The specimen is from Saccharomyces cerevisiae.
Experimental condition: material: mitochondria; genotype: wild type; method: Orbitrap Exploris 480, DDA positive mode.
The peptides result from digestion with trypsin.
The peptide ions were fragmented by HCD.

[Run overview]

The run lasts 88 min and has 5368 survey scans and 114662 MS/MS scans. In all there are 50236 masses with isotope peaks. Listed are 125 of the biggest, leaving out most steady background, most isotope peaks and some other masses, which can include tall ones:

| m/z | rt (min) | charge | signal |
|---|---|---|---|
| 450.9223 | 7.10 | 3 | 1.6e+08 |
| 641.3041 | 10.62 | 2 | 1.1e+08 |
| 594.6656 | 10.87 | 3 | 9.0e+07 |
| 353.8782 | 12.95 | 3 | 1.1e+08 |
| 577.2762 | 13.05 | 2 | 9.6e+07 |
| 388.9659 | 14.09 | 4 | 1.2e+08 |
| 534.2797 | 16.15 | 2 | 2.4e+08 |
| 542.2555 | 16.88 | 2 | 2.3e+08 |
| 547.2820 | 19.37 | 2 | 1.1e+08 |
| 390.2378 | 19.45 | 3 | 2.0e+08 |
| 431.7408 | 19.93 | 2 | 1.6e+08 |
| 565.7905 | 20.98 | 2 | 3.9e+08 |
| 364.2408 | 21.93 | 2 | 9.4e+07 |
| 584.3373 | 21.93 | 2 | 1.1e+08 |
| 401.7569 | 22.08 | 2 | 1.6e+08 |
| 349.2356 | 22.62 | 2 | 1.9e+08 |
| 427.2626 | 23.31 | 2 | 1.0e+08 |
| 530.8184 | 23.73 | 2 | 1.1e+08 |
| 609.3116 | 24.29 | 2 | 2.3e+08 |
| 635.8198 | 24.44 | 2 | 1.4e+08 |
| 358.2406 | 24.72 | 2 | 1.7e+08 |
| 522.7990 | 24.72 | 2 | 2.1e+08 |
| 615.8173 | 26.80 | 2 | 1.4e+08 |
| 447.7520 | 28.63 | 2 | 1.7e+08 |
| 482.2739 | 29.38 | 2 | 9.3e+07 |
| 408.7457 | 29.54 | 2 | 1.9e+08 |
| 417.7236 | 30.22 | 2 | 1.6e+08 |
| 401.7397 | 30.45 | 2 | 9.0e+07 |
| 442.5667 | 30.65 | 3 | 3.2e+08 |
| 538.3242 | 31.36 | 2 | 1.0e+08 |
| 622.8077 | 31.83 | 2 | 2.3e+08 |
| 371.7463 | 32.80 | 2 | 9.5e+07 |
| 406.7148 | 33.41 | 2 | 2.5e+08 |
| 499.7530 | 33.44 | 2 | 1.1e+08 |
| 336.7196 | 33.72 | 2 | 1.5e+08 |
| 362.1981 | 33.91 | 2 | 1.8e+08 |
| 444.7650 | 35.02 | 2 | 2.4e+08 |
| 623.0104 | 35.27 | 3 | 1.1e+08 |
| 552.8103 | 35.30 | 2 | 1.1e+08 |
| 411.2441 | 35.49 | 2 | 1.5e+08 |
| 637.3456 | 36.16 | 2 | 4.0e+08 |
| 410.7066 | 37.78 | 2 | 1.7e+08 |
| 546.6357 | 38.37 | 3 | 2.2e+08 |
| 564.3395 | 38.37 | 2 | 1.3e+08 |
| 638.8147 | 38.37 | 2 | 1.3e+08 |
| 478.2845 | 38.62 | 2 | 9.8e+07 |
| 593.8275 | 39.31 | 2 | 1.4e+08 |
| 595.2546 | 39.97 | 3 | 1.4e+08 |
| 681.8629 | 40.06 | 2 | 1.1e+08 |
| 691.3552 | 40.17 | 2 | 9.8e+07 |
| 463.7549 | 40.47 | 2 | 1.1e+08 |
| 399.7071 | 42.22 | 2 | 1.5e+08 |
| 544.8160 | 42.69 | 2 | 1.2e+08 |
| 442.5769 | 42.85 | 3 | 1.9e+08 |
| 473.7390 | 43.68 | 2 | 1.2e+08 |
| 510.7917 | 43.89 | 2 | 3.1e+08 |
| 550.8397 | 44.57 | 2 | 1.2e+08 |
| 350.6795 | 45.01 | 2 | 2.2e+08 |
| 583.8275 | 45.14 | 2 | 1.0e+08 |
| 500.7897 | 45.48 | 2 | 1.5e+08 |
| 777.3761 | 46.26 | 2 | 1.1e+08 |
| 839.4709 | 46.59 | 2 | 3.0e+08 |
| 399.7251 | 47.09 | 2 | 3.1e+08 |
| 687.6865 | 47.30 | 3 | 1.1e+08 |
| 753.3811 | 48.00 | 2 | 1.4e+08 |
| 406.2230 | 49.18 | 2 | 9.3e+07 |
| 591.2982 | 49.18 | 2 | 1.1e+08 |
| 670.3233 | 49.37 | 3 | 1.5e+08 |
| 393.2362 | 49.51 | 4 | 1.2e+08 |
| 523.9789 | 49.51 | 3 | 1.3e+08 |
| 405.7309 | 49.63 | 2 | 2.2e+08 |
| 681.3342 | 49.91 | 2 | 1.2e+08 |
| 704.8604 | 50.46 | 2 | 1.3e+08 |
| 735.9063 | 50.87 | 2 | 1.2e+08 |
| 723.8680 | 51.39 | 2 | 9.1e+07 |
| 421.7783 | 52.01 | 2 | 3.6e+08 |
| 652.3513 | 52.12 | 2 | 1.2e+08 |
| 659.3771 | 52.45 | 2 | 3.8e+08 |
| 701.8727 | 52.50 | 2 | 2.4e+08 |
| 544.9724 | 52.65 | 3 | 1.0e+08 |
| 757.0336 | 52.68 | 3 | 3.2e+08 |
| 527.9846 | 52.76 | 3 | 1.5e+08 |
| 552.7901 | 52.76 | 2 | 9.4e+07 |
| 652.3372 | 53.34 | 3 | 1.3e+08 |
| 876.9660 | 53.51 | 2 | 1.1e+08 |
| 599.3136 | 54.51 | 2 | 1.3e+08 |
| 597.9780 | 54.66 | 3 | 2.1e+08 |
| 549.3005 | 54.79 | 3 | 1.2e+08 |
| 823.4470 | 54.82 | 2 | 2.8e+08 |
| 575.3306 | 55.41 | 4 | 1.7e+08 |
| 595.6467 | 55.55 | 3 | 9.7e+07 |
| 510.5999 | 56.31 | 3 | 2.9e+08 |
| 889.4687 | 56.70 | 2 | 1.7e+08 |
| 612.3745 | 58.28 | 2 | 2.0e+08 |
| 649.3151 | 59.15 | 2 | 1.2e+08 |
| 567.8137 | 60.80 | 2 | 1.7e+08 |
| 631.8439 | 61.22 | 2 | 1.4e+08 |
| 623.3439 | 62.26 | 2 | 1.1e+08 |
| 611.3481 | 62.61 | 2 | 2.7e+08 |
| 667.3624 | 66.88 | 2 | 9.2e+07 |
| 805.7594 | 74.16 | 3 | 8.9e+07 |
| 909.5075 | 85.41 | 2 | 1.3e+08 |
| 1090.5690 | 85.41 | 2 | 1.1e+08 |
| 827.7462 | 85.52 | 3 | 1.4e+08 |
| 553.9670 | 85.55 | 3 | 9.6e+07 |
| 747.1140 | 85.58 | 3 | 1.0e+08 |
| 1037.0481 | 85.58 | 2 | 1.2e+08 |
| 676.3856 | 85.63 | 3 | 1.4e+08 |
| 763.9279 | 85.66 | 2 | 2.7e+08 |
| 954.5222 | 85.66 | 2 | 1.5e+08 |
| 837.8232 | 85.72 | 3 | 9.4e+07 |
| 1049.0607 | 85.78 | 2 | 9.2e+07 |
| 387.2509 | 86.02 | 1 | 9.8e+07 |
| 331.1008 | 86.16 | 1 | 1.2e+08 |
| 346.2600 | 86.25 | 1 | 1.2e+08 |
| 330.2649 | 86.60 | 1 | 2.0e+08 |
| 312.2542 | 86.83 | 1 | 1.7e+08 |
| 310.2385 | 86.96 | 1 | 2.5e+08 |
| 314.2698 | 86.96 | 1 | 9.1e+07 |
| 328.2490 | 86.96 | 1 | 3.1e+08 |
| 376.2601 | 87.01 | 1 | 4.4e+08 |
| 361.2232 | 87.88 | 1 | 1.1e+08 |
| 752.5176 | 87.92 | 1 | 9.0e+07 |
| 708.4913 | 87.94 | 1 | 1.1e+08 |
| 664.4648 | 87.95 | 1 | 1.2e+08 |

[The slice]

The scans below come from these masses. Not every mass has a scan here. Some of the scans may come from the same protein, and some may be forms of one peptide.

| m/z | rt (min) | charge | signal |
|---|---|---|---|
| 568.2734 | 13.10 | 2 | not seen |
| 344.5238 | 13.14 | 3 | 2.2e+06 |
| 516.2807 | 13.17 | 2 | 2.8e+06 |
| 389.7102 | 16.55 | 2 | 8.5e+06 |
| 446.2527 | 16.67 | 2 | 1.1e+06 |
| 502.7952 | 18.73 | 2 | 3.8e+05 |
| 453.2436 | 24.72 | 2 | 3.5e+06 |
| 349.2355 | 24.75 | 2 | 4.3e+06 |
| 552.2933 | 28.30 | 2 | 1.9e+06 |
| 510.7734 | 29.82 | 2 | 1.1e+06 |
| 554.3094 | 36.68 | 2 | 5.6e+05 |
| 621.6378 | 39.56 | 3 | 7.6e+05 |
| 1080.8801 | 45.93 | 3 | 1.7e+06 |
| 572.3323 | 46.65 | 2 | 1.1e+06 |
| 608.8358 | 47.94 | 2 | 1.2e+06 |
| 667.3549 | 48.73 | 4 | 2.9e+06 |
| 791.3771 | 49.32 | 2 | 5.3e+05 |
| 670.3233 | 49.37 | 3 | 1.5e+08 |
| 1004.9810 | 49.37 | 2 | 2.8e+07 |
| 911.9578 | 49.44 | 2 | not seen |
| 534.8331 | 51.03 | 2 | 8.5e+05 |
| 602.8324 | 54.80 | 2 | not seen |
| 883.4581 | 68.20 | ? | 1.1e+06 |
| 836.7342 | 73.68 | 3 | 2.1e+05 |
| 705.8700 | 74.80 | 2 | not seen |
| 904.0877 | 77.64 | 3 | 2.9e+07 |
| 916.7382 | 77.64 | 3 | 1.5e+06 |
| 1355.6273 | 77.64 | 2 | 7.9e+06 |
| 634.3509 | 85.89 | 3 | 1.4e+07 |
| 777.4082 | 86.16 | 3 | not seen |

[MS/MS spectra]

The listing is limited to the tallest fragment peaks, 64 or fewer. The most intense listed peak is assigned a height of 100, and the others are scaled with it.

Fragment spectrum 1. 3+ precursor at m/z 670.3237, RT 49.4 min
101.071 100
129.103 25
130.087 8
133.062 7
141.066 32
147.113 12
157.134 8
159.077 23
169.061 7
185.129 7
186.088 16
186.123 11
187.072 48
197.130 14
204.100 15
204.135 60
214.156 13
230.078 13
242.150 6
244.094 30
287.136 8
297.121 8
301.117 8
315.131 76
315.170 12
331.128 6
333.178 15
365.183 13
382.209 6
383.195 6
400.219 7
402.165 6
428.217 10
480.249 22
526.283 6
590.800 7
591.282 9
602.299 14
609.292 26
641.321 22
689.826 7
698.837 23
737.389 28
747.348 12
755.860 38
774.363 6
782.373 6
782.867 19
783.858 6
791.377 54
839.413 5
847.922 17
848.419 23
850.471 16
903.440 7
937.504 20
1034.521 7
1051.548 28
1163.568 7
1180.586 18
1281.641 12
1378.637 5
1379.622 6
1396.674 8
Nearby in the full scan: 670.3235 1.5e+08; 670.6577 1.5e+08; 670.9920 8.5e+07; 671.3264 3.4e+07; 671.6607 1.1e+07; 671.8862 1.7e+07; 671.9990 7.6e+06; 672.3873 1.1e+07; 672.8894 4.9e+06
Suggested sequence: ADQLANDTENSLKEFEGK
Est. probability: 0.85
Lower-ranked matches: ADQLANDTENSIKEFEGK (prob. 0.15)
I/L variants: identical fragment masses.
Protein: Import motor subunit, mitochondrial (SSC1, P0CS90) (or a close relative)
Peak identities for the leading candidate:
ion	m/z
immonium Q	101.071
b_3	315.131
y_2	204.135
y_14²⁺	791.377
b_2	187.072
y_13²⁺	755.860
int(DQ)	244.094
y_9	1051.548
y_6	737.389
y_5	609.292
y_1-H2O	129.103
a_2	159.077
y_12²⁺	698.837
y_15²⁺ iso1	848.419
y_4	480.249
y_11²⁺	641.321
y_8	937.504
y_14-NH3²⁺	782.867
y_10	1180.586
y_15²⁺	847.922
int(AN)	186.088
y_7	850.471
y_3	333.178
int(QL-CO)	214.156
int(ND)	230.078
y_13-NH3²⁺	747.348
y_1	147.113
y_11	1281.641
y_3-H2O	315.170
y_2-H2O	186.123
b_4	428.217
y_5-H2O	591.282
int(AND)	301.117
y_12	1396.674
y_1-NH3	130.087
b_3-H2O	297.121
int(LA-CO)	157.134
a_3	287.136
int(LA)	185.129
y_10²⁺	590.800
y_9-NH3	1034.521
a_4	400.219
y_12-H2O²⁺	689.826
y_16-NH3²⁺	903.440
y_10-NH3	1163.568
b_2-H2O	169.061
int(ANDT)	402.165
int(QL)	242.150
y_14-H2O²⁺	782.373
int(NDT)	331.128
y_9²⁺	526.283
y_15-NH3²⁺	839.413

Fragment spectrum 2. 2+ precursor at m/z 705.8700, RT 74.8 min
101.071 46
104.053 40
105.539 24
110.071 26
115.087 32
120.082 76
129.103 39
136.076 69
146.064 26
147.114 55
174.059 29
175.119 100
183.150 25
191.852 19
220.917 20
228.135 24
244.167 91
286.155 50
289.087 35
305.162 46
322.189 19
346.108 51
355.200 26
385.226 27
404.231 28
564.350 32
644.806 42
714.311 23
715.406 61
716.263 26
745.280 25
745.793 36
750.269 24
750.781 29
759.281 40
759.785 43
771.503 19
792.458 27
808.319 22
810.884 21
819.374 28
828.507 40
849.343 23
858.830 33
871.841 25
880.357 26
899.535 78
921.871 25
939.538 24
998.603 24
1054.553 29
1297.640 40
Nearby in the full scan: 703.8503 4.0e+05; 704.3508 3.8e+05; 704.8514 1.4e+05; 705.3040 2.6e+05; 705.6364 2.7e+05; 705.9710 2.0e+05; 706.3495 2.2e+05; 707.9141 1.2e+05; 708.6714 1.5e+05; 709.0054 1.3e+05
Suggested sequence: LGGEDFDIYLLR
Est. probability: 0.99
Protein: Import motor subunit, mitochondrial (SSC1, P0CS90)
Peak identities:
ion	m/z
y_1	175.119
immonium F	120.082
immonium Y	136.076
y_11	1297.640
y_4	564.350
y_8	1054.553
y_6	792.458
y_7	939.538
b_3	228.135

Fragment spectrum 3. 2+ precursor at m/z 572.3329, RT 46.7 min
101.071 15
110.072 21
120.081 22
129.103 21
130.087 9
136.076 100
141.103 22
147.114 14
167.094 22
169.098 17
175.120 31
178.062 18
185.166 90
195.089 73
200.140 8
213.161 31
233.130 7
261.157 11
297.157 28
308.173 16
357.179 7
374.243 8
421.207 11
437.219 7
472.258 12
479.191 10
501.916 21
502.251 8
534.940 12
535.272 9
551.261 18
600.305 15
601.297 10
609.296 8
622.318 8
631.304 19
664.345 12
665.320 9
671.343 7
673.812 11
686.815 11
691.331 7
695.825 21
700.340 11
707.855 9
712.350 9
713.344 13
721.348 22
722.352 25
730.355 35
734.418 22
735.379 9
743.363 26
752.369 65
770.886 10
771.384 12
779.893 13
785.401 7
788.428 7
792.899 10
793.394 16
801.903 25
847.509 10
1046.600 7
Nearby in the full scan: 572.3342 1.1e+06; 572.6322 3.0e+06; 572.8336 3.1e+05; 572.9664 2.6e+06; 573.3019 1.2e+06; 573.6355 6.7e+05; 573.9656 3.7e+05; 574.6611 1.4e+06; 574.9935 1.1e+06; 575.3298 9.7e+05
Suggested sequence: PAQIGGFVLNK
Est. probability: 0.90
Protein: Import motor subunit, mitochondrial (SSC1, P0CS90)
Peak identities:
ion	m/z
b_3	297.157
a_2	141.103
y_7	734.418
immonium F	120.081
y_1-H2O	129.103
b_2	169.098
immonium Q	101.071
y_1	147.114
y_2	261.157
y_8	847.509
y_1-NH3	130.087
y_3	374.243
y_10	1046.600
b_7	671.343

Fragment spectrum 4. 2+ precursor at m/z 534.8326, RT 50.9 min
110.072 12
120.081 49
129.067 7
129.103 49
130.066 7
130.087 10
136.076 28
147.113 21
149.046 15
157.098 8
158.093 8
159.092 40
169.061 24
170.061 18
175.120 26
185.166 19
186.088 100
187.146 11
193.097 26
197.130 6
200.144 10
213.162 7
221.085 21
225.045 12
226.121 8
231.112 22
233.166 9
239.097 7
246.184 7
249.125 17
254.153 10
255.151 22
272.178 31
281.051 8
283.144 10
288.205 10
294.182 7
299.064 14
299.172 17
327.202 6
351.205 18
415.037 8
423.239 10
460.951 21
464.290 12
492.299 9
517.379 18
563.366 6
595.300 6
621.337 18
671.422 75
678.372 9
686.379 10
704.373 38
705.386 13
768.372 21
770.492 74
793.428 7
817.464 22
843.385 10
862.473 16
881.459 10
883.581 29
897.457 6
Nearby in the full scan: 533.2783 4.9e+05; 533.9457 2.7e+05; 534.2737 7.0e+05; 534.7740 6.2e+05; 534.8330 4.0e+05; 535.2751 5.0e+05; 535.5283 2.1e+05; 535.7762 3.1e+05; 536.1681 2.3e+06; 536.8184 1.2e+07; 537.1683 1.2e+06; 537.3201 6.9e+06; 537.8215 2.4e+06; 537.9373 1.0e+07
Suggested sequence: GQIVGLNVLR
Est. probability: 0.99
Protein: Import motor subunit, mitochondrial (SSC1, P0CS90)
Peak identities:
ion	m/z
b_2	186.088
y_6	671.422
y_7	770.492
y_8	883.581
y_1	175.120
b_2-NH3	169.061
b_3	299.172
y_2	288.205
a_2	158.093
int(LNV)	327.202

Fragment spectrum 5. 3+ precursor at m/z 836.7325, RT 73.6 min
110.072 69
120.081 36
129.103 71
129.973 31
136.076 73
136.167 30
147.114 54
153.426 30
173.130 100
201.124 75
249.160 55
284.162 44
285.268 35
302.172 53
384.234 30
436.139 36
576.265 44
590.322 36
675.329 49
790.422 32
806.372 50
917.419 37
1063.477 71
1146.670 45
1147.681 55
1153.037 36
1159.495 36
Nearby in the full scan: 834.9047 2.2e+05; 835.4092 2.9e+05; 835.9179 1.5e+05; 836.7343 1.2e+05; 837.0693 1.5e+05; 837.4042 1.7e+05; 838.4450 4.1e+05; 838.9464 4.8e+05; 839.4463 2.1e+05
Suggested sequence: SITVAGSSGLSENEIEQMVNDAEK
Est. probability: 0.90
Protein: Import motor subunit, mitochondrial (SSC1, P0CS90)
Peak identities:
ion	m/z
a_2	173.130
b_2	201.124
y_1-H2O	129.103
y_9	1063.477
y_1	147.114
b_3	302.172
y_7	806.372
y_6	675.329
b_3-H2O	284.162
y_5	576.265
y_8-NH3	917.419

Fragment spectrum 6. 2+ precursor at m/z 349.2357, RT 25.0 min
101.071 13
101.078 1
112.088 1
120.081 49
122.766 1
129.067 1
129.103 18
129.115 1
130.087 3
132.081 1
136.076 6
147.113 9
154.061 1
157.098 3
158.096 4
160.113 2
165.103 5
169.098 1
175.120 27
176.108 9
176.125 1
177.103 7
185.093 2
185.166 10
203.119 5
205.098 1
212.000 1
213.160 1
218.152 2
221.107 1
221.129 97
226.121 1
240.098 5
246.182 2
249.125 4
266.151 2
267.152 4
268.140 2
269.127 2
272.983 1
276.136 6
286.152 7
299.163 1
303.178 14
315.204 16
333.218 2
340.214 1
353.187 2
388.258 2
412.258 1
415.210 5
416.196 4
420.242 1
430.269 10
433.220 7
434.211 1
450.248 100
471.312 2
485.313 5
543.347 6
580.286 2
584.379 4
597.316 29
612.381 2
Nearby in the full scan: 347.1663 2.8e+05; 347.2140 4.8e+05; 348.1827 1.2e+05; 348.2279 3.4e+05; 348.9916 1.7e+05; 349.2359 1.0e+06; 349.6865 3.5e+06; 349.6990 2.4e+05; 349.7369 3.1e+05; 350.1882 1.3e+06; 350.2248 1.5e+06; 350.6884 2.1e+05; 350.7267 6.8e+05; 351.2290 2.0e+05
Suggested sequence: LVGIPAK
Est. probability: 0.90
Protein: Import motor subunit, mitochondrial (SSC1, P0CS90)
Peak identities:
ion	m/z
y_1-H2O	129.103
y_3	315.204
a_2	185.166
y_1	147.113
y_5	485.313
y_6	584.379
y_1-NH3	130.087
y_2	218.152
b_2	213.160

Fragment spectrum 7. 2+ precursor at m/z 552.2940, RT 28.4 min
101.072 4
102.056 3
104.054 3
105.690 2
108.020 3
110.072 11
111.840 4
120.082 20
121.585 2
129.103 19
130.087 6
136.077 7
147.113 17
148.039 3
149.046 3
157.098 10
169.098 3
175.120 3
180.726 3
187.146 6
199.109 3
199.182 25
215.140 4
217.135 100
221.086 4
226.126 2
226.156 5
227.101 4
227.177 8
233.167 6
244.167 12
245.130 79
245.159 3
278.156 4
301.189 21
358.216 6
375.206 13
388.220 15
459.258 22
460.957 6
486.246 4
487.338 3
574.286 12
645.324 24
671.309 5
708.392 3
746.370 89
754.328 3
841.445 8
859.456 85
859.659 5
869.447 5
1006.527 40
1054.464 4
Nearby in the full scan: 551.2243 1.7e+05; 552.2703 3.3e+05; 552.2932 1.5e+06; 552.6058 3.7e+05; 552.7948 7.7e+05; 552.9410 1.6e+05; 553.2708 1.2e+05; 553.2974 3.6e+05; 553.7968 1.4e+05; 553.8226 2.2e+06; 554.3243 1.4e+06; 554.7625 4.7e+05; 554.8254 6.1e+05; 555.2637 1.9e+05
Suggested sequence: PFITADASGPK
Est. probability: 0.99
Protein: Import motor subunit, mitochondrial (SSC1, P0CS90)
Peak identities:
ion	m/z
a_2	217.135
y_8	746.370
y_9	859.456
b_2	245.130
y_10	1006.527
b_6	645.324
b_4	459.258
y_3	301.189
immonium F	120.082
y_1-H2O	129.103
y_1	147.113
y_4	388.220
y_2	244.167
y_6	574.286
y_9-H2O	841.445
y_1-NH3	130.087
int(IT-CO)	187.146
b_3	358.216
y_2-H2O	226.156
int(IT)	215.140

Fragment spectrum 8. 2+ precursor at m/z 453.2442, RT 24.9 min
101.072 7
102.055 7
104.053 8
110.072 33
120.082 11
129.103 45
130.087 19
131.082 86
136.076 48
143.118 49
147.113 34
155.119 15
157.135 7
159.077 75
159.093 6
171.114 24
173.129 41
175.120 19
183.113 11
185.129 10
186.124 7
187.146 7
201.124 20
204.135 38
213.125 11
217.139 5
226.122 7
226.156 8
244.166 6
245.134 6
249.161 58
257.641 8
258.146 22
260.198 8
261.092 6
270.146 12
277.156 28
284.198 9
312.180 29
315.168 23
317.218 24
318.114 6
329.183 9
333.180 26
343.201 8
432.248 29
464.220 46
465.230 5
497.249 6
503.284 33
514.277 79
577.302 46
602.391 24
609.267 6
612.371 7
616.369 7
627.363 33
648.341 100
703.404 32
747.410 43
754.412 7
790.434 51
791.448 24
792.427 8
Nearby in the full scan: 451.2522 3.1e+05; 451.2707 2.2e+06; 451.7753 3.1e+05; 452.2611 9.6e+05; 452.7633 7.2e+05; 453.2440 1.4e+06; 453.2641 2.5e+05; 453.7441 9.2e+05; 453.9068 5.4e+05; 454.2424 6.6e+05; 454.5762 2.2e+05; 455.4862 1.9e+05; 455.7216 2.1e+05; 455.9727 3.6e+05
Suggested sequence: SAVAIMEGK
Est. probability: 0.99
Protein: Import motor subunit, mitochondrial (SSC1, P0CS90) (or a close relative)
Peak identities:
ion	m/z
y_6	648.341
a_2	131.082
b_2	159.077
y_5	577.302
y_4	464.220
y_1-H2O	129.103
y_7	747.410
y_2	204.135
y_1	147.113
y_3	333.180
y_3-H2O	315.168
b_3	258.146
y_1-NH3	130.087
int(VAI)	284.198
b_4	329.183
immonium M	104.053
y_2-H2O	186.124
immonium E	102.055
int(MEG)	318.114

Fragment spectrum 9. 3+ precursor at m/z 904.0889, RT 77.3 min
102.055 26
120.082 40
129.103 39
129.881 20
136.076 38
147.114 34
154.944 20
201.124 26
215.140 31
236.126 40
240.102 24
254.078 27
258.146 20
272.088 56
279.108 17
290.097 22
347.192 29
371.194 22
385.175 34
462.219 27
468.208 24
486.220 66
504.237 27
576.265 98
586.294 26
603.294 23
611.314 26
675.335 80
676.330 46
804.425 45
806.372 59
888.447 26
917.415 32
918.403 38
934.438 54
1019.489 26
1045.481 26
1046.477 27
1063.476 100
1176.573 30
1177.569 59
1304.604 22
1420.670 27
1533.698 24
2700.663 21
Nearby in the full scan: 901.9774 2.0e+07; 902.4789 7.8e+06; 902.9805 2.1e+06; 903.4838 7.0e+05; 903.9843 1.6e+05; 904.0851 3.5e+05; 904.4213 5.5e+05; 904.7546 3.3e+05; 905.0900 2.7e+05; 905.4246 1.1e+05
Compared with scan 5, this peptide measures about 202.07 Da heavier. The peaks in common include scan 5's y_1, y_5, y_6, y_7 and y_9. Moved by the same mass: scan 5's b_3 to 504.237 (b_5 here).
Suggested sequence: DSSITVAGSSGLSENEIEQMVNDAEK
Est. probability: 0.90
Protein: Import motor subunit, mitochondrial (SSC1, P0CS90)
Peak identities:
ion	m/z
y_9	1063.476
y_5	576.265
y_6	675.335
b_5-H2O	486.220
y_7	806.372
b_3-H2O	272.088
y_8	934.438
y_1-H2O	129.103
y_1	147.114
b_4-H2O	385.175
y_8-NH3	917.415
int(IT)	215.140
y_10	1176.573
y_3	347.192
b_5	504.237
y_4	462.219
y_9-H2O iso1	1046.477
immonium E	102.055
int(SI)	201.124
y_9-H2O	1045.481
b_6	603.294
b_3	290.097
int(IEQ)	371.194
y_2-H2O	258.146

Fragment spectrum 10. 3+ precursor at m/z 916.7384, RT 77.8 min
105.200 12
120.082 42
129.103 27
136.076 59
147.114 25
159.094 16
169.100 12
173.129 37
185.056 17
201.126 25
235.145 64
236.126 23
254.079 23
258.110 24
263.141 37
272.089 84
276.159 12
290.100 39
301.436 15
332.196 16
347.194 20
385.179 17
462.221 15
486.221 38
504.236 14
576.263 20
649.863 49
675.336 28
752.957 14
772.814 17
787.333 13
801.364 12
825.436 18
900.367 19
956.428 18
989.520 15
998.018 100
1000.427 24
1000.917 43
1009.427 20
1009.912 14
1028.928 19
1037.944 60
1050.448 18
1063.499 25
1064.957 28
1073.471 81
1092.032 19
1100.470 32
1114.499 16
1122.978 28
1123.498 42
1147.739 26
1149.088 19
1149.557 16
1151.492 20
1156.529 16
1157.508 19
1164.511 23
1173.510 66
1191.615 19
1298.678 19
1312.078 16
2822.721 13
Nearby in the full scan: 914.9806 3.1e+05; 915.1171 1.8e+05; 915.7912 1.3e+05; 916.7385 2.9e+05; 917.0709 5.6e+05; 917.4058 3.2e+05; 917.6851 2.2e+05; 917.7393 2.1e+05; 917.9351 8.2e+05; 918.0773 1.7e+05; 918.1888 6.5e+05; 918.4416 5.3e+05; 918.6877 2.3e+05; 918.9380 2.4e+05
Suggested sequence: DSSITVAGSSGLSENEIEQMVNDAEK, carrying a calcium ion in place of two protons (+37.947 Da) at an undetermined site
Est. probability: 0.40
Protein: Import motor subunit, mitochondrial (SSC1, P0CS90), if the peptide is right
Peak identities:
ion	m/z
b_3-H2O	272.089
y_20²⁺	1073.471
y_22²⁺	1173.510
y_19²⁺	1037.944
y_18-NH3²⁺	1000.917
b_3	290.100
b_5-H2O	486.221
int(SI-CO)	173.129
y_21²⁺	1122.978
y_6	675.336
y_20-NH3²⁺	1064.957
y_1-H2O	129.103
y_9	1063.499
y_1	147.114
int(SI)	201.126
int(EQ)	258.110
y_18-H2O²⁺	1000.427
y_22-H2O²⁺	1164.511
y_18²⁺	1009.427
y_5	576.263
y_3	347.194
y_19-H2O²⁺	1028.928
b_4-H2O	385.179
b_2-H2O	185.056
y_21-NH3²⁺	1114.499
y_4	462.221
b_5	504.236
y_2	276.159

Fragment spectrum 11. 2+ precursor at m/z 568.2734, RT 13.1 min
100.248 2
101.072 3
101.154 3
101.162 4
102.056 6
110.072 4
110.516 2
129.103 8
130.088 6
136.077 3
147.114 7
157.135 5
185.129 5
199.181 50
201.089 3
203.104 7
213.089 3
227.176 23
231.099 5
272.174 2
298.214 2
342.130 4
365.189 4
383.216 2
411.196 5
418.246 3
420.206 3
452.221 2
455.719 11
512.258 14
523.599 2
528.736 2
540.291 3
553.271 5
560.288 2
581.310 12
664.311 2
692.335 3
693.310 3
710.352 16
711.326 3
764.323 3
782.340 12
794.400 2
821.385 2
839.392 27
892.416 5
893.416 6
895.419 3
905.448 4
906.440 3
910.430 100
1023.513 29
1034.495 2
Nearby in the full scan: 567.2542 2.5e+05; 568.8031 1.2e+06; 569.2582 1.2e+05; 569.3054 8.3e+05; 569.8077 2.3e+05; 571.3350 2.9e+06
Suggested sequence: TEE[-18.0106]LQTSSMK
Est. probability: 0.40
Protein: Import motor subunit, mitochondrial (SSC1, P0CS90), if the peptide is right
Peak identities:
ion	m/z
y_1-H2O	129.103
y_1	147.114
a_2	203.104
y_1-NH3	130.088
immonium E	102.056
y_5	553.271
b_2	231.099
y_8	905.448
y_3	365.189
b_3	342.130
immonium Q	101.072
b_2-H2O	213.089
y_4	452.221
y_9	1034.495
y_6-NH3	664.311

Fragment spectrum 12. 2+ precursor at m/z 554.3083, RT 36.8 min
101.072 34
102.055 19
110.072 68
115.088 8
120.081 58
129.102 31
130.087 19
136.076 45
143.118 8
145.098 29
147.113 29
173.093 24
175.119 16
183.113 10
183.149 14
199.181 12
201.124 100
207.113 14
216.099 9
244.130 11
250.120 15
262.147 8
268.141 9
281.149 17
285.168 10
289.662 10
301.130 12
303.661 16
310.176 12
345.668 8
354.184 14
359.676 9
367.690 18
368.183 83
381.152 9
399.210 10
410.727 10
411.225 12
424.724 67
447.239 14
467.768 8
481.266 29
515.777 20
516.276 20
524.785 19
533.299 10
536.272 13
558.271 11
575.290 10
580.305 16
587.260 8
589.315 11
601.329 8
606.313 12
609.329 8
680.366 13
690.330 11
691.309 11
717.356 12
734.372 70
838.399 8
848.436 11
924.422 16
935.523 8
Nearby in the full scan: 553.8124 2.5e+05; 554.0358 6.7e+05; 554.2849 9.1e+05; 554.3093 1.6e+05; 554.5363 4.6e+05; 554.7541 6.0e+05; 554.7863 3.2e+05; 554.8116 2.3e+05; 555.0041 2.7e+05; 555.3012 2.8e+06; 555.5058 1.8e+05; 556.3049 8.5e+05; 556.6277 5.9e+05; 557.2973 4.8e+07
Suggested sequence: TAAALAYGLEK
Est. probability: 0.75
Protein: Import motor subunit, mitochondrial (SSC1, P0CS90), if the peptide is right
Peak identities:
ion	m/z
immonium Y	136.076
y_1-H2O	129.102
a_2	145.098
y_1	147.113
b_2	173.093
immonium E	102.055
y_1-NH3	130.087
y_6	680.366
b_3	244.130
y_5	609.329
y_9	935.523

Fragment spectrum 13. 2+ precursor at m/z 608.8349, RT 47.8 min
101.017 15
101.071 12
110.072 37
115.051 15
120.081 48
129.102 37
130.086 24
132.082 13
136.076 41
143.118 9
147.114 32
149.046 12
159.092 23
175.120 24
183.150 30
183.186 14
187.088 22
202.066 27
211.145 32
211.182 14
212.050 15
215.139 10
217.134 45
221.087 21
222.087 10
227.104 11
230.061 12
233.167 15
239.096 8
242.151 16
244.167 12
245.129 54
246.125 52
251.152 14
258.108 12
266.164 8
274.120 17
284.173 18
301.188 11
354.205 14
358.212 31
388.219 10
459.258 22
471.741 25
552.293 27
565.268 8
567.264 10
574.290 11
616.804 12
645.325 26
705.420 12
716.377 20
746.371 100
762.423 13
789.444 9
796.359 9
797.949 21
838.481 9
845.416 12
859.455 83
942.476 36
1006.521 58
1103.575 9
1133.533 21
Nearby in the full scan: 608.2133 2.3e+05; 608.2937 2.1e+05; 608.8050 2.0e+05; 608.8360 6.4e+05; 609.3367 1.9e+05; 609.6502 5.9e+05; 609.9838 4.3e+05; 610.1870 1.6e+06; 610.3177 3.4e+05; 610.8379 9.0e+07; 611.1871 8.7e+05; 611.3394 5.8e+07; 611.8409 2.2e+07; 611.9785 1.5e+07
Relative to scan 7, the neutral mass is about 113.08 Da heavier. The peaks in common include scan 7's y_1, y_2, y_3, y_4, y_6, y_8, y_9 and y_10. Moved by the same mass: that scan's b_2 to 358.212 (b_3 here).
Suggested sequence: LPFITADASGPK
Est. probability: 0.99
Protein: Import motor subunit, mitochondrial (SSC1, P0CS90)
Peak identities:
ion	m/z
y_8	746.371
y_9	859.455
y_10	1006.521
immonium F	120.081
y_1-H2O	129.102
y_1	147.114
b_2	211.145
b_3	358.212
a_2	183.150
y_11²⁺	552.293
y_7	645.325
y_1-NH3	130.086
y_5	459.258
int(ADA)	258.108
y_2	244.167
y_6	574.290
y_3	301.188
y_4	388.219
y_11	1103.575

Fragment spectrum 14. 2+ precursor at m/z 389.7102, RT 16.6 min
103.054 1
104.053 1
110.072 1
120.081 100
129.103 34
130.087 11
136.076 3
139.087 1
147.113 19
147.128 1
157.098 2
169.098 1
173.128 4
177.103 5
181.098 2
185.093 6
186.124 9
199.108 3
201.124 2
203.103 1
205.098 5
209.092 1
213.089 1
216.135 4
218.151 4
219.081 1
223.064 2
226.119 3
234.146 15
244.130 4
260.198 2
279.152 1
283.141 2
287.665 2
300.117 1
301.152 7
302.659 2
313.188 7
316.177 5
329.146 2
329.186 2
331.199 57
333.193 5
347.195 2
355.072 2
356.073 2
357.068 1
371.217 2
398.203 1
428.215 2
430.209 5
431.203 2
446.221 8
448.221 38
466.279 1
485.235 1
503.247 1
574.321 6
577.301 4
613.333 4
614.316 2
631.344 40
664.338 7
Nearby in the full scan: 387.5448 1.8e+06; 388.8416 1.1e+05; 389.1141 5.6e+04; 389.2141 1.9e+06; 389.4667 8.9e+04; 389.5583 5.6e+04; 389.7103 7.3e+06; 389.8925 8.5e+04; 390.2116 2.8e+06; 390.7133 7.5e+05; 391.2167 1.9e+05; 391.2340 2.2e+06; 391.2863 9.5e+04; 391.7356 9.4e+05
Suggested sequence: FGKDPSK
Est. probability: 0.99
Protein: Import motor subunit, mitochondrial (SSC1, P0CS90)
Peak identities:
ion	m/z
immonium F	120.081
y_3	331.199
y_6	631.344
b_4	448.221
y_1-H2O	129.103
y_1	147.113
y_2	234.146
y_1-NH3	130.087
int(GK)	186.124
y_4	446.221
int(GKD)	301.152
y_3-H2O	313.188
y_5	574.321
int(PS)	185.093
a_2	177.103
b_3	333.193
b_4-H2O	430.209
b_2	205.098
y_6²⁺	316.177
int(KD)	244.130
y_6-H2O	613.333
y_2-H2O	216.135
y_5²⁺	287.665
y_6-NH3	614.316
int(PS-CO)	157.098
y_4-H2O	428.215
y_5-NH3²⁺	279.152
int(DP)	213.089
int(DPS)	300.117
int(GKDP)	398.203

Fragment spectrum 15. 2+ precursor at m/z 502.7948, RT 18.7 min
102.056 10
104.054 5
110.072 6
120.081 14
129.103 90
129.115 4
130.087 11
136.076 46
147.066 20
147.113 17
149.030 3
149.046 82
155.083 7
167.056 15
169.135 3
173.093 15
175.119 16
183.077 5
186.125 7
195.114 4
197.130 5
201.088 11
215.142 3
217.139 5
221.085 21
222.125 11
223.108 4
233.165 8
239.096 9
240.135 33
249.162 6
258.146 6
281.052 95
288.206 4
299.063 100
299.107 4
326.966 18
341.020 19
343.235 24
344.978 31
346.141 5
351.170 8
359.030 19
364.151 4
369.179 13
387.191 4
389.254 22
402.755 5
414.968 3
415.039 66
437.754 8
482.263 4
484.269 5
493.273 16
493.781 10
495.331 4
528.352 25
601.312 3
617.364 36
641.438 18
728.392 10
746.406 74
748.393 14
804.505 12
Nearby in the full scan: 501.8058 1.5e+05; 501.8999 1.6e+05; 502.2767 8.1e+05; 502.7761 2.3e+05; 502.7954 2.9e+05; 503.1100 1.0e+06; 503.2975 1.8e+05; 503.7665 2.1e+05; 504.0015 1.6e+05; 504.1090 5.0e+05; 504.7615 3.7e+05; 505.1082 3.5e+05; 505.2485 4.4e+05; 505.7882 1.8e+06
Suggested sequence: EAYLGKPVK
Est. probability: 0.75
Protein: Import motor subunit, mitochondrial (SSC1, P0CS90), if the peptide is right
Peak identities:
ion	m/z
y_1-H2O	129.103
immonium Y	136.076
y_5	528.352
y_3	343.235
y_6	641.438
y_1	147.113
a_2	173.093
y_7	804.505
y_1-NH3	130.087
b_2	201.088
a_1	102.056
b_3-H2O	346.141
y_7²⁺	402.755
b_2-H2O	183.077
b_3	364.151

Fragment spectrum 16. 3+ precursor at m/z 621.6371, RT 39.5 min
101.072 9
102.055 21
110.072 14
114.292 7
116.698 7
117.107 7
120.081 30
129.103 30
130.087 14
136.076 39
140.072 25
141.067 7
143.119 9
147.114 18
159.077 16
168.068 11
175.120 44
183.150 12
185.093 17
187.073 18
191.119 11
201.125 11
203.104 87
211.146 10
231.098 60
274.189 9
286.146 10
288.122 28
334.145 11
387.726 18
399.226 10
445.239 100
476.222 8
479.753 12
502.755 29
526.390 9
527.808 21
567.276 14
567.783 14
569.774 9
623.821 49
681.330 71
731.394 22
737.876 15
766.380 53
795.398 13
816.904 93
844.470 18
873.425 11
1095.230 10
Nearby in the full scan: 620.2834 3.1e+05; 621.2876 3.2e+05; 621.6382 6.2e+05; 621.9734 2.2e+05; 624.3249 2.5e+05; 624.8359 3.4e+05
Suggested sequence: TETGIDLEN[+0.9840]DRMAIQR
Est. probability: 0.98
Protein: Import motor subunit, mitochondrial (SSC1, P0CS90)
Peak identities:
ion	m/z
y_7²⁺	445.239
y_14²⁺	816.904
a_2	203.104
y_11²⁺	681.330
b_2	231.098
y_13²⁺	766.380
y_10²⁺	623.821
y_1	175.120
y_8²⁺	502.755
int(ETG)	288.122
immonium E	102.055
y_6²⁺	387.726
int(TG)	159.077
y_12²⁺	737.876
y_9²⁺ iso1	567.783
y_9²⁺	567.276
y_2-NH3	286.146
int(GIDL)	399.226
immonium Q	101.072
int(TG-H2O)	141.067

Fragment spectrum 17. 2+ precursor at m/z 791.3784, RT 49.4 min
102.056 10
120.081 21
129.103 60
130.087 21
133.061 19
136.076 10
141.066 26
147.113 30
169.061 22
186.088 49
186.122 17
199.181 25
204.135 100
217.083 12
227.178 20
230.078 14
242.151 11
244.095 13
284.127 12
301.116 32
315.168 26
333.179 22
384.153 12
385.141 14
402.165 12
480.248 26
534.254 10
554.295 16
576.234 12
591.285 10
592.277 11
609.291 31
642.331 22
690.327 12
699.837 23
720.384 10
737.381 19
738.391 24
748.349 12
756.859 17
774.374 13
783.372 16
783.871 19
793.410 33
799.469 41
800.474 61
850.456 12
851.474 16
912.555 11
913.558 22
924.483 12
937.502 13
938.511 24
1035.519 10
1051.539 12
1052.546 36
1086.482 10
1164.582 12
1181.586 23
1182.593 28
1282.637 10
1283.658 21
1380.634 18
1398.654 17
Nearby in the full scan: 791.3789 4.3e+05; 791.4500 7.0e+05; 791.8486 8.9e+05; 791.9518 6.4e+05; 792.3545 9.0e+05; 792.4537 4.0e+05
Suggested sequence: ANDTENSIKEFEGK
Est. probability: 0.50
Lower-ranked matches: ANDTENSLKEFEGK (prob. 0.50)
I/L variants: identical fragment masses.
Protein: Import motor subunit, mitochondrial (SSC1, P0CS90) (or a close relative)
Peak identities for the leading candidate:
ion	m/z
y_2	204.135
y_1-H2O	129.103
b_2	186.088
b_3	301.116
y_5	609.291
y_1	147.113
y_4	480.248
y_3-H2O	315.168
b_2-NH3	169.061
y_3	333.179
y_1-NH3	130.087
immonium F	120.081
y_6	737.381
y_2-H2O	186.122
b_4-NH3	385.141
y_8	937.502
y_12-NH3²⁺	690.327
b_4	402.165
y_9	1051.539
b_4-H2O	384.153
immonium E	102.056
int(KEFE)	534.254
y_5-H2O	591.285

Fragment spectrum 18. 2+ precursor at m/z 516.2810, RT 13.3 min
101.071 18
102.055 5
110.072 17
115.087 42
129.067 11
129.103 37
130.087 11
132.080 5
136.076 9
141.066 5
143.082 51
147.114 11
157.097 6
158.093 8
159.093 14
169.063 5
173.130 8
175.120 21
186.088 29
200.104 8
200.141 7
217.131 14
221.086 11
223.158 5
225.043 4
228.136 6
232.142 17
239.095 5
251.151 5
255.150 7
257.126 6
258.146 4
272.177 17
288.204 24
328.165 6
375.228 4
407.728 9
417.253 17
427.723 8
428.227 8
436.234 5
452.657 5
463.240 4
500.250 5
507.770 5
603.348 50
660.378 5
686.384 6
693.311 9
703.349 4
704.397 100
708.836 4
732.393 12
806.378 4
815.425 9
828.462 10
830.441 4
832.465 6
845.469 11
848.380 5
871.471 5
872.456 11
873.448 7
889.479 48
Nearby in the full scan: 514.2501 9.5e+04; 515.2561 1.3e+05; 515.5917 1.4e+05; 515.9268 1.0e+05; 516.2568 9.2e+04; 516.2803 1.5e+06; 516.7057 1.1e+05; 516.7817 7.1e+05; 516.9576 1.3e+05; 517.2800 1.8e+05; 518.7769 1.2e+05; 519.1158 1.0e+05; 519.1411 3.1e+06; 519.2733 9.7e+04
Suggested sequence: AAGQTSVEIR
Est. probability: 0.99
Protein: Import motor subunit, mitochondrial (SSC1, P0CS90)
Peak identities:
ion	m/z
y_6	704.397
b_2	143.082
y_5	603.348
y_8	889.479
a_2	115.087
int(GQ)	186.088
y_2	288.204
y_1	175.120
immonium Q	101.071
y_3	417.253
y_8-NH3	872.456
int(AG)	129.067
y_7-H2O²⁺	407.728
y_7-NH3	815.425
y_1-NH3	158.093
b_3	200.104
int(AGQ)	257.126
y_7	832.465
y_6-H2O	686.384
b_4	328.165
y_8-H2O	871.471
y_8-H2O²⁺	436.234
immonium E	102.055
p-NH3²⁺	507.770

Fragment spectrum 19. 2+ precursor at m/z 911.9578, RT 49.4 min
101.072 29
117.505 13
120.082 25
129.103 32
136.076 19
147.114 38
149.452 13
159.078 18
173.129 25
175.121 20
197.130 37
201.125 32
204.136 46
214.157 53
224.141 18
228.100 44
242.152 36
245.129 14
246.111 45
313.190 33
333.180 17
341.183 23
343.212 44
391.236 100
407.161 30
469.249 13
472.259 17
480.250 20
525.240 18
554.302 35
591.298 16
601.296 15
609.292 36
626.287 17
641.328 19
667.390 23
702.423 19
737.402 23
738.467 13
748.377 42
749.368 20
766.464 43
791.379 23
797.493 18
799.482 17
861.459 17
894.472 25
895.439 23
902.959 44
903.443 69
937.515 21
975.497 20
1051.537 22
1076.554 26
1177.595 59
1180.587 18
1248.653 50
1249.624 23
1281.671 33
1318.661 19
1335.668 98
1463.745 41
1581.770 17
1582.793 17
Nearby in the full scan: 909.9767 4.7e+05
Suggested sequence: QLANDTENSIKEFEGK
Est. probability: 0.45
Lower-ranked matches: QLANDTENSLKEFEGK (prob. 0.45)
I/L variants: identical fragment masses.
Protein: Import motor subunit, mitochondrial (SSC1, P0CS90) (or a close relative)
Peak identities for the leading candidate:
ion	m/z
p-NH3²⁺	903.443
a_2	214.157
y_2	204.136
p-H2O²⁺	902.959
y_1	147.114
b_2	242.152
y_5	609.292
b_3	313.190
y_1-H2O	129.103
a_1	101.072
immonium F	120.082
y_14²⁺	791.379
y_6	737.402
y_9	1051.537
y_8	937.515
y_4	480.250
y_11²⁺	641.328
b_2-H2O	224.141
b_5-NH3	525.240
y_10	1180.587
y_3	333.180
b_6-NH3	626.287
y_14	1581.770
y_8²⁺	469.249

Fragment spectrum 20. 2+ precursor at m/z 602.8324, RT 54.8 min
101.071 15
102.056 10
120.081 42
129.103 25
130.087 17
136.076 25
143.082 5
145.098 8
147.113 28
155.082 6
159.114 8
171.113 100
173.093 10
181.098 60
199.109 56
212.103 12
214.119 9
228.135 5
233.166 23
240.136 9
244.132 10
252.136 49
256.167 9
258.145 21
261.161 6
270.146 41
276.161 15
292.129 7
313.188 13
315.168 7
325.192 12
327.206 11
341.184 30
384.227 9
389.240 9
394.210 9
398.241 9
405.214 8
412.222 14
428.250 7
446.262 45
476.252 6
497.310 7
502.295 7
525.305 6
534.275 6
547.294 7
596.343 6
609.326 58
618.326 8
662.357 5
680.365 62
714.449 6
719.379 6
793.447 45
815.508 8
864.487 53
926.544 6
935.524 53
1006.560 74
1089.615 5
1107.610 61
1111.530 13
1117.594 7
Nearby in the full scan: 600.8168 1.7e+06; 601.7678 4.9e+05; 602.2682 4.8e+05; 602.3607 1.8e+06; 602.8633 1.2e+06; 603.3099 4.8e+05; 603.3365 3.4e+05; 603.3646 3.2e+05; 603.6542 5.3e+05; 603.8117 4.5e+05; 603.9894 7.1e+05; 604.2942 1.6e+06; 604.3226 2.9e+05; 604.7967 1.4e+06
Suggested sequence: PTAAALAYGLEK
Est. probability: 0.99
Protein: Import motor subunit, mitochondrial (SSC1, P0CS90)
Peak identities:
ion	m/z
a_2	171.113
y_10	1006.560
y_6	680.365
y_11	1107.610
b_2-H2O	181.098
y_5	609.326
b_2	199.109
y_9	935.524
y_8	864.487
b_3-H2O	252.136
y_7	793.447
y_4	446.262
b_3	270.146
b_4	341.184
y_1	147.113
y_1-H2O	129.103
immonium Y	136.076
y_2-H2O	258.145
y_1-NH3	130.087
b_5	412.222
a_4	313.188
int(AAAL)	327.206
int(TA)	173.093
int(TAA)	244.132
immonium E	102.056
y_3	389.240
b_5-H2O	394.210
int(AAA)	214.119
a_5	384.227
int(AAL)	256.167
int(TA-CO)	145.098
int(LAYG)	405.214
y_4-H2O	428.250
a_6	497.310
int(AYG)	292.129
int(TAAA)	315.168
b_7	596.343
int(TA-H2O)	155.082
b_6	525.305
int(AA)	143.082
y_6-H2O	662.357

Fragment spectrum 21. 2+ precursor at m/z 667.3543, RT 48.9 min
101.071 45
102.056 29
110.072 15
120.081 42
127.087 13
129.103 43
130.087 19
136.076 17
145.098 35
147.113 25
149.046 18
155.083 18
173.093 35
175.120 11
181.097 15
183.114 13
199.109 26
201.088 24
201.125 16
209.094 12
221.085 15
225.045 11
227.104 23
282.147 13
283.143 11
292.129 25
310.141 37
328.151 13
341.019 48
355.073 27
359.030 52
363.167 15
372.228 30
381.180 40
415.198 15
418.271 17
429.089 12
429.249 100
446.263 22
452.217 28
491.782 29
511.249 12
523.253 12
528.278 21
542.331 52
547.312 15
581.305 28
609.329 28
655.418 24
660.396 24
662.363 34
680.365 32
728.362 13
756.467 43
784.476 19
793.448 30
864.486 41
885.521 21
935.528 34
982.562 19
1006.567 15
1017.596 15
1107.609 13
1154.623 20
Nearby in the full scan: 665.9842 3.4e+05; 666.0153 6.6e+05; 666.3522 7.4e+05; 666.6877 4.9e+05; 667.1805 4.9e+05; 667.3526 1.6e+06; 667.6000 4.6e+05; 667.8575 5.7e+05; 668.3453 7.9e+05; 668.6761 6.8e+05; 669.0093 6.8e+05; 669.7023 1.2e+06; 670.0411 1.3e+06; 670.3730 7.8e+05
Compared with scan 20, this peptide measures about 129.04 Da heavier. Recurring here: scan 20's y_4, y_5, y_6, y_7, y_8, y_9, y_10 and y_11. Shifted by that mass: scan 20's b_2 to 328.151 (b_3 here).
Suggested sequence: EPTAAALAYGLEK
Est. probability: 0.99
Protein: Import motor subunit, mitochondrial (SSC1, P0CS90)
Peak identities:
ion	m/z
y_1-H2O	129.103
y_8	864.486
b_4-H2O	381.180
b_3-H2O	310.141
y_9	935.528
y_6	680.365
y_7	793.448
a_1	102.056
b_5-H2O	452.217
y_5	609.329
a_2	199.109
y_1	147.113
int(AYG)	292.129
b_2	227.104
y_4	446.263
y_1-NH3	130.087
immonium Y	136.076
y_10	1006.567
y_11	1107.609
b_3	328.151
b_2-H2O	209.094
b_6-H2O	523.253

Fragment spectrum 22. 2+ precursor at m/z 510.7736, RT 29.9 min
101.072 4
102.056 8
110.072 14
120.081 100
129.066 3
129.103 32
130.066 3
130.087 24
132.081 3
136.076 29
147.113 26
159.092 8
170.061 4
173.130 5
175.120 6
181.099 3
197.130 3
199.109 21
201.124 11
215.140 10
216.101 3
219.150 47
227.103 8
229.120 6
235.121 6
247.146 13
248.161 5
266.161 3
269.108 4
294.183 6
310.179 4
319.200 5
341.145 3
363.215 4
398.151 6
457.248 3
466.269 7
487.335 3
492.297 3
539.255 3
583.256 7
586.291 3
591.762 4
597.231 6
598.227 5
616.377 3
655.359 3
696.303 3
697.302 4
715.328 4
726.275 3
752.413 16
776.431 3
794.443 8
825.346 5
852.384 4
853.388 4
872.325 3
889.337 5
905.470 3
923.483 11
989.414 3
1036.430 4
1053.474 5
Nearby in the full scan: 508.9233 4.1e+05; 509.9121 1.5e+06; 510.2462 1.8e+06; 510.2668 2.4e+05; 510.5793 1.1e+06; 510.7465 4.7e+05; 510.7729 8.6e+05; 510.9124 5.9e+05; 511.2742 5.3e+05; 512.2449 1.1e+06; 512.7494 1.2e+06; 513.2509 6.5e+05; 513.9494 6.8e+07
Suggested sequence: PENTLFATK
Est. probability: 0.99
Protein: Import motor subunit, mitochondrial (SSC1, P0CS90)
Peak identities:
ion	m/z
immonium F	120.081
y_1-H2O	129.103
y_1	147.113
y_1-NH3	130.087
a_2	199.109
y_8	923.483
y_7	794.443
b_2	227.103
immonium E	102.056
y_4	466.269
y_2	248.161
y_3	319.200
b_3	341.145
y_8-H2O	905.470
y_7-H2O	776.431

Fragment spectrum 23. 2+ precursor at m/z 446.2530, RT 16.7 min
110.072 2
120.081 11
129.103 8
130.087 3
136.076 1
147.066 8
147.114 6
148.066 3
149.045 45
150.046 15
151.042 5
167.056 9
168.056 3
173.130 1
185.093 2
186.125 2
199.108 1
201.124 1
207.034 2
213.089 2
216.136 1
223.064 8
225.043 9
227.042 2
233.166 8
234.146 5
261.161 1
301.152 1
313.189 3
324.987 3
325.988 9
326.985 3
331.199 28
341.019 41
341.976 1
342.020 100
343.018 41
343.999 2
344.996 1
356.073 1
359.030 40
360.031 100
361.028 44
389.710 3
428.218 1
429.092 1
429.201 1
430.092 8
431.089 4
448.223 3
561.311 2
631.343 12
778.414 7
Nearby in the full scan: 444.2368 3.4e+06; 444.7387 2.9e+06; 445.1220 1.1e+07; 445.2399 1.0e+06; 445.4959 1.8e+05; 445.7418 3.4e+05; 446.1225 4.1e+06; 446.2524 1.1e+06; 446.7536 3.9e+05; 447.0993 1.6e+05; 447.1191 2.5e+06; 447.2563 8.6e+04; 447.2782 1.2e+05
Compared with scan 14, the neutral mass is about 113.09 Da heavier. The peaks in common include scan 14's y_1, y_2, y_3 and y_6. Moved by the same mass: scan 14's b_4 to 561.311 (b_5 here).
Suggested sequence: LFGKDPSK
Est. probability: 0.80
Protein: Import motor subunit, mitochondrial (SSC1, P0CS90), if the peptide is right
Peak identities:
ion	m/z
y_3	331.199
y_6	631.343
immonium F	120.081
y_1-H2O	129.103
a_2	233.166
y_7	778.414
y_1	147.114
y_2	234.146
y_1-NH3	130.087
y_3-H2O	313.189
y_7²⁺	389.710
b_5	561.311
y_4-H2O	428.218
y_2-H2O	216.136
b_2	261.161
y_4-NH3	429.201

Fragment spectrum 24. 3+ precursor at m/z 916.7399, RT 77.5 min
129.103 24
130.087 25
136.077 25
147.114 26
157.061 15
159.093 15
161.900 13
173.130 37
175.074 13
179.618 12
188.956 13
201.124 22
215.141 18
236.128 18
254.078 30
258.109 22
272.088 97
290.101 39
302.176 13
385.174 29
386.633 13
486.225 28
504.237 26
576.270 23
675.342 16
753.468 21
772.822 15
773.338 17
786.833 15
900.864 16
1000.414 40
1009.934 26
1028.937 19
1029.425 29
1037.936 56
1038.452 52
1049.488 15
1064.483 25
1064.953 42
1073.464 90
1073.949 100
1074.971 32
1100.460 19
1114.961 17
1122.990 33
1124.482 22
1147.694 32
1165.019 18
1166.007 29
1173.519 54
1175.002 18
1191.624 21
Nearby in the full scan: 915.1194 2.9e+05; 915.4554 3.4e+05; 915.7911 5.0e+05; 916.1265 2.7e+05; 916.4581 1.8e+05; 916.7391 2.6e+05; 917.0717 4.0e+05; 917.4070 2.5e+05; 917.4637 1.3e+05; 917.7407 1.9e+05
Suggested sequence: DSSITVAGSSGLSENEIEQMVNDAEK plus a potassium ion in place of a proton (+37.956 Da), site not determined
Est. probability: 0.40
Protein: Import motor subunit, mitochondrial (SSC1, P0CS90), if the peptide is right
Peak identities:
ion	m/z
b_3-H2O	272.088
y_20²⁺	1073.464
y_19²⁺	1037.936
y_22²⁺	1173.519
y_20-NH3²⁺	1064.953
y_18-H2O²⁺	1000.414
b_3	290.101
int(SI-CO)	173.130
y_21²⁺	1122.990
b_4-H2O	385.174
y_19-NH3²⁺	1029.425
b_5-H2O	486.225
b_5	504.237
y_1	147.114
y_1-NH3	130.087
y_1-H2O	129.103
y_5	576.270
int(SI)	201.124
int(EQ)	258.109
y_19-H2O²⁺	1028.937
int(IT)	215.141
y_22-NH3²⁺	1165.019
y_6	675.342
a_2	175.074
int(SIT)	302.176

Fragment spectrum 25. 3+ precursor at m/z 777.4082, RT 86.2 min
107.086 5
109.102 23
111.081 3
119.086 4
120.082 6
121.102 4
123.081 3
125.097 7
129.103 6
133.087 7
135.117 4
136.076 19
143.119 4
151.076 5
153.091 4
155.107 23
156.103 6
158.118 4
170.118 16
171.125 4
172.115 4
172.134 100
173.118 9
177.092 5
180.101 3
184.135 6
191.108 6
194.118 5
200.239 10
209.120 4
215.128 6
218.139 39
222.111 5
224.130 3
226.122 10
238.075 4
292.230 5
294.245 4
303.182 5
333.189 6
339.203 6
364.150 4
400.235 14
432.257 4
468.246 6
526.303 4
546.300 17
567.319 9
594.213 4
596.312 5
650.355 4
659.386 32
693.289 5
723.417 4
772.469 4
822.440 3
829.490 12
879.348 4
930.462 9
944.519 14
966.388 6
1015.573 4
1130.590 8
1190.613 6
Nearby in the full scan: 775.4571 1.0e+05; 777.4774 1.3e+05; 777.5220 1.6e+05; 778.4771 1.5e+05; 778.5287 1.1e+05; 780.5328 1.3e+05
Suggested sequence: GVPQIEVTFDIDADGIINVSAR as its M+1 isotope
Est. probability: 0.90
Protein: Import motor subunit, mitochondrial (SSC1, P0CS90)
Peak identities:
ion	m/z
y_6	659.386
y_5	546.300
y_9	944.519
y_8	829.490
int(PQIEV)	567.319
y_11	1130.590
immonium F	120.082
y_3	333.189
a_2	129.103
int(PQIE)	468.246
int(PQI)	339.203
y_7	772.469
int(TFD)	364.150
y_4	432.257

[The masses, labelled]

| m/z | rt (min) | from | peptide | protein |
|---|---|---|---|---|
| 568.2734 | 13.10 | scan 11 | TEE[-18.0106]LQTSSMK (only a guess) | SSC1, if the peptide is right |
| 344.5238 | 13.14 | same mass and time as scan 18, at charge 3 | AAGQTSVEIR | SSC1 |
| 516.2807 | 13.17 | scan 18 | AAGQTSVEIR | SSC1 |
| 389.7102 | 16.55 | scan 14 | FGKDPSK | SSC1 |
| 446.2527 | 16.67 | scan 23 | LFGKDPSK (uncertain) | SSC1, if the peptide is right |
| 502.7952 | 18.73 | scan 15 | EAYLGKPVK (uncertain) | SSC1, if the peptide is right |
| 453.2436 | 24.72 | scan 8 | SAVAIMEGK | SSC1 (or a close relative) |
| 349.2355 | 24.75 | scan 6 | LVGIPAK | SSC1 |
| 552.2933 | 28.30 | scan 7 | PFITADASGPK | SSC1 |
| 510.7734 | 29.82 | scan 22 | PENTLFATK | SSC1 |
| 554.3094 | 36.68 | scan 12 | TAAALAYGLEK (uncertain) | SSC1, if the peptide is right |
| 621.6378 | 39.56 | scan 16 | TETGIDLEN[+0.9840]DRMAIQR | SSC1 |
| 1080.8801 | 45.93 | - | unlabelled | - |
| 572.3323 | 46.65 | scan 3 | PAQIGGFVLNK | SSC1 |
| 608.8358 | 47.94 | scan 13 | LPFITADASGPK | SSC1 |
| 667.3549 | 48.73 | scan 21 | EPTAAALAYGLEK | SSC1 |
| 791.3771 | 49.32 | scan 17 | ANDTENSIKEFEGK (I or L uncertain) | SSC1 (or a close relative) |
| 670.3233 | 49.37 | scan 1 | ADQLANDTENSLKEFEGK | SSC1 (or a close relative) |
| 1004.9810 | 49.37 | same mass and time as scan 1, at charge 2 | ADQLANDTENSLKEFEGK | SSC1 (or a close relative) |
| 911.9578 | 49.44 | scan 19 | QLANDTENSIKEFEGK (I or L uncertain) | SSC1 (or a close relative) |
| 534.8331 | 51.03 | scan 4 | GQIVGLNVLR | SSC1 |
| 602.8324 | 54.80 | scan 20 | PTAAALAYGLEK | SSC1 |
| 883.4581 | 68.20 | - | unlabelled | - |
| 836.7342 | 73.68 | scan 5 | SITVAGSSGLSENEIEQMVNDAEK | SSC1 |
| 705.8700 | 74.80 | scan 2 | LGGEDFDIYLLR | SSC1 |
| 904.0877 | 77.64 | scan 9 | DSSITVAGSSGLSENEIEQMVNDAEK | SSC1 |
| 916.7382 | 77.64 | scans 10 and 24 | DSSITVAGSSGLSENEIEQMVNDAEK with a calcium ion in place of two protons (+37.947 Da); the site is not settled (only a guess) | SSC1, if the peptide is right |
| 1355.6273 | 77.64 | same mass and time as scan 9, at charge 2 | DSSITVAGSSGLSENEIEQMVNDAEK | SSC1 |
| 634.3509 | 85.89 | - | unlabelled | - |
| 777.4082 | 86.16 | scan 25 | GVPQIEVTFDIDADGIINVSAR as its M+1 isotope | SSC1 |

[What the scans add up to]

- Scans 1, 2, 3, 4, 5, 6, 7, 8, 9, 13, 14, 16, 17, 18, 19, 20, 21, 22 and 25: 19 peptides of Import motor subunit, mitochondrial (SSC1, P0CS90). These scans cover residues 42-50, 77-83, 90-98, 140-150, 186-195, 199-211, 250-261, 269-284, 306-317, 380-386, 453-462, 491-512, 519-544 and 562-579 of its 654 residues. 4 of the peptides could also come from a close relative. Scans 10, 11, 12, 15, 23 and 24 may belong here too.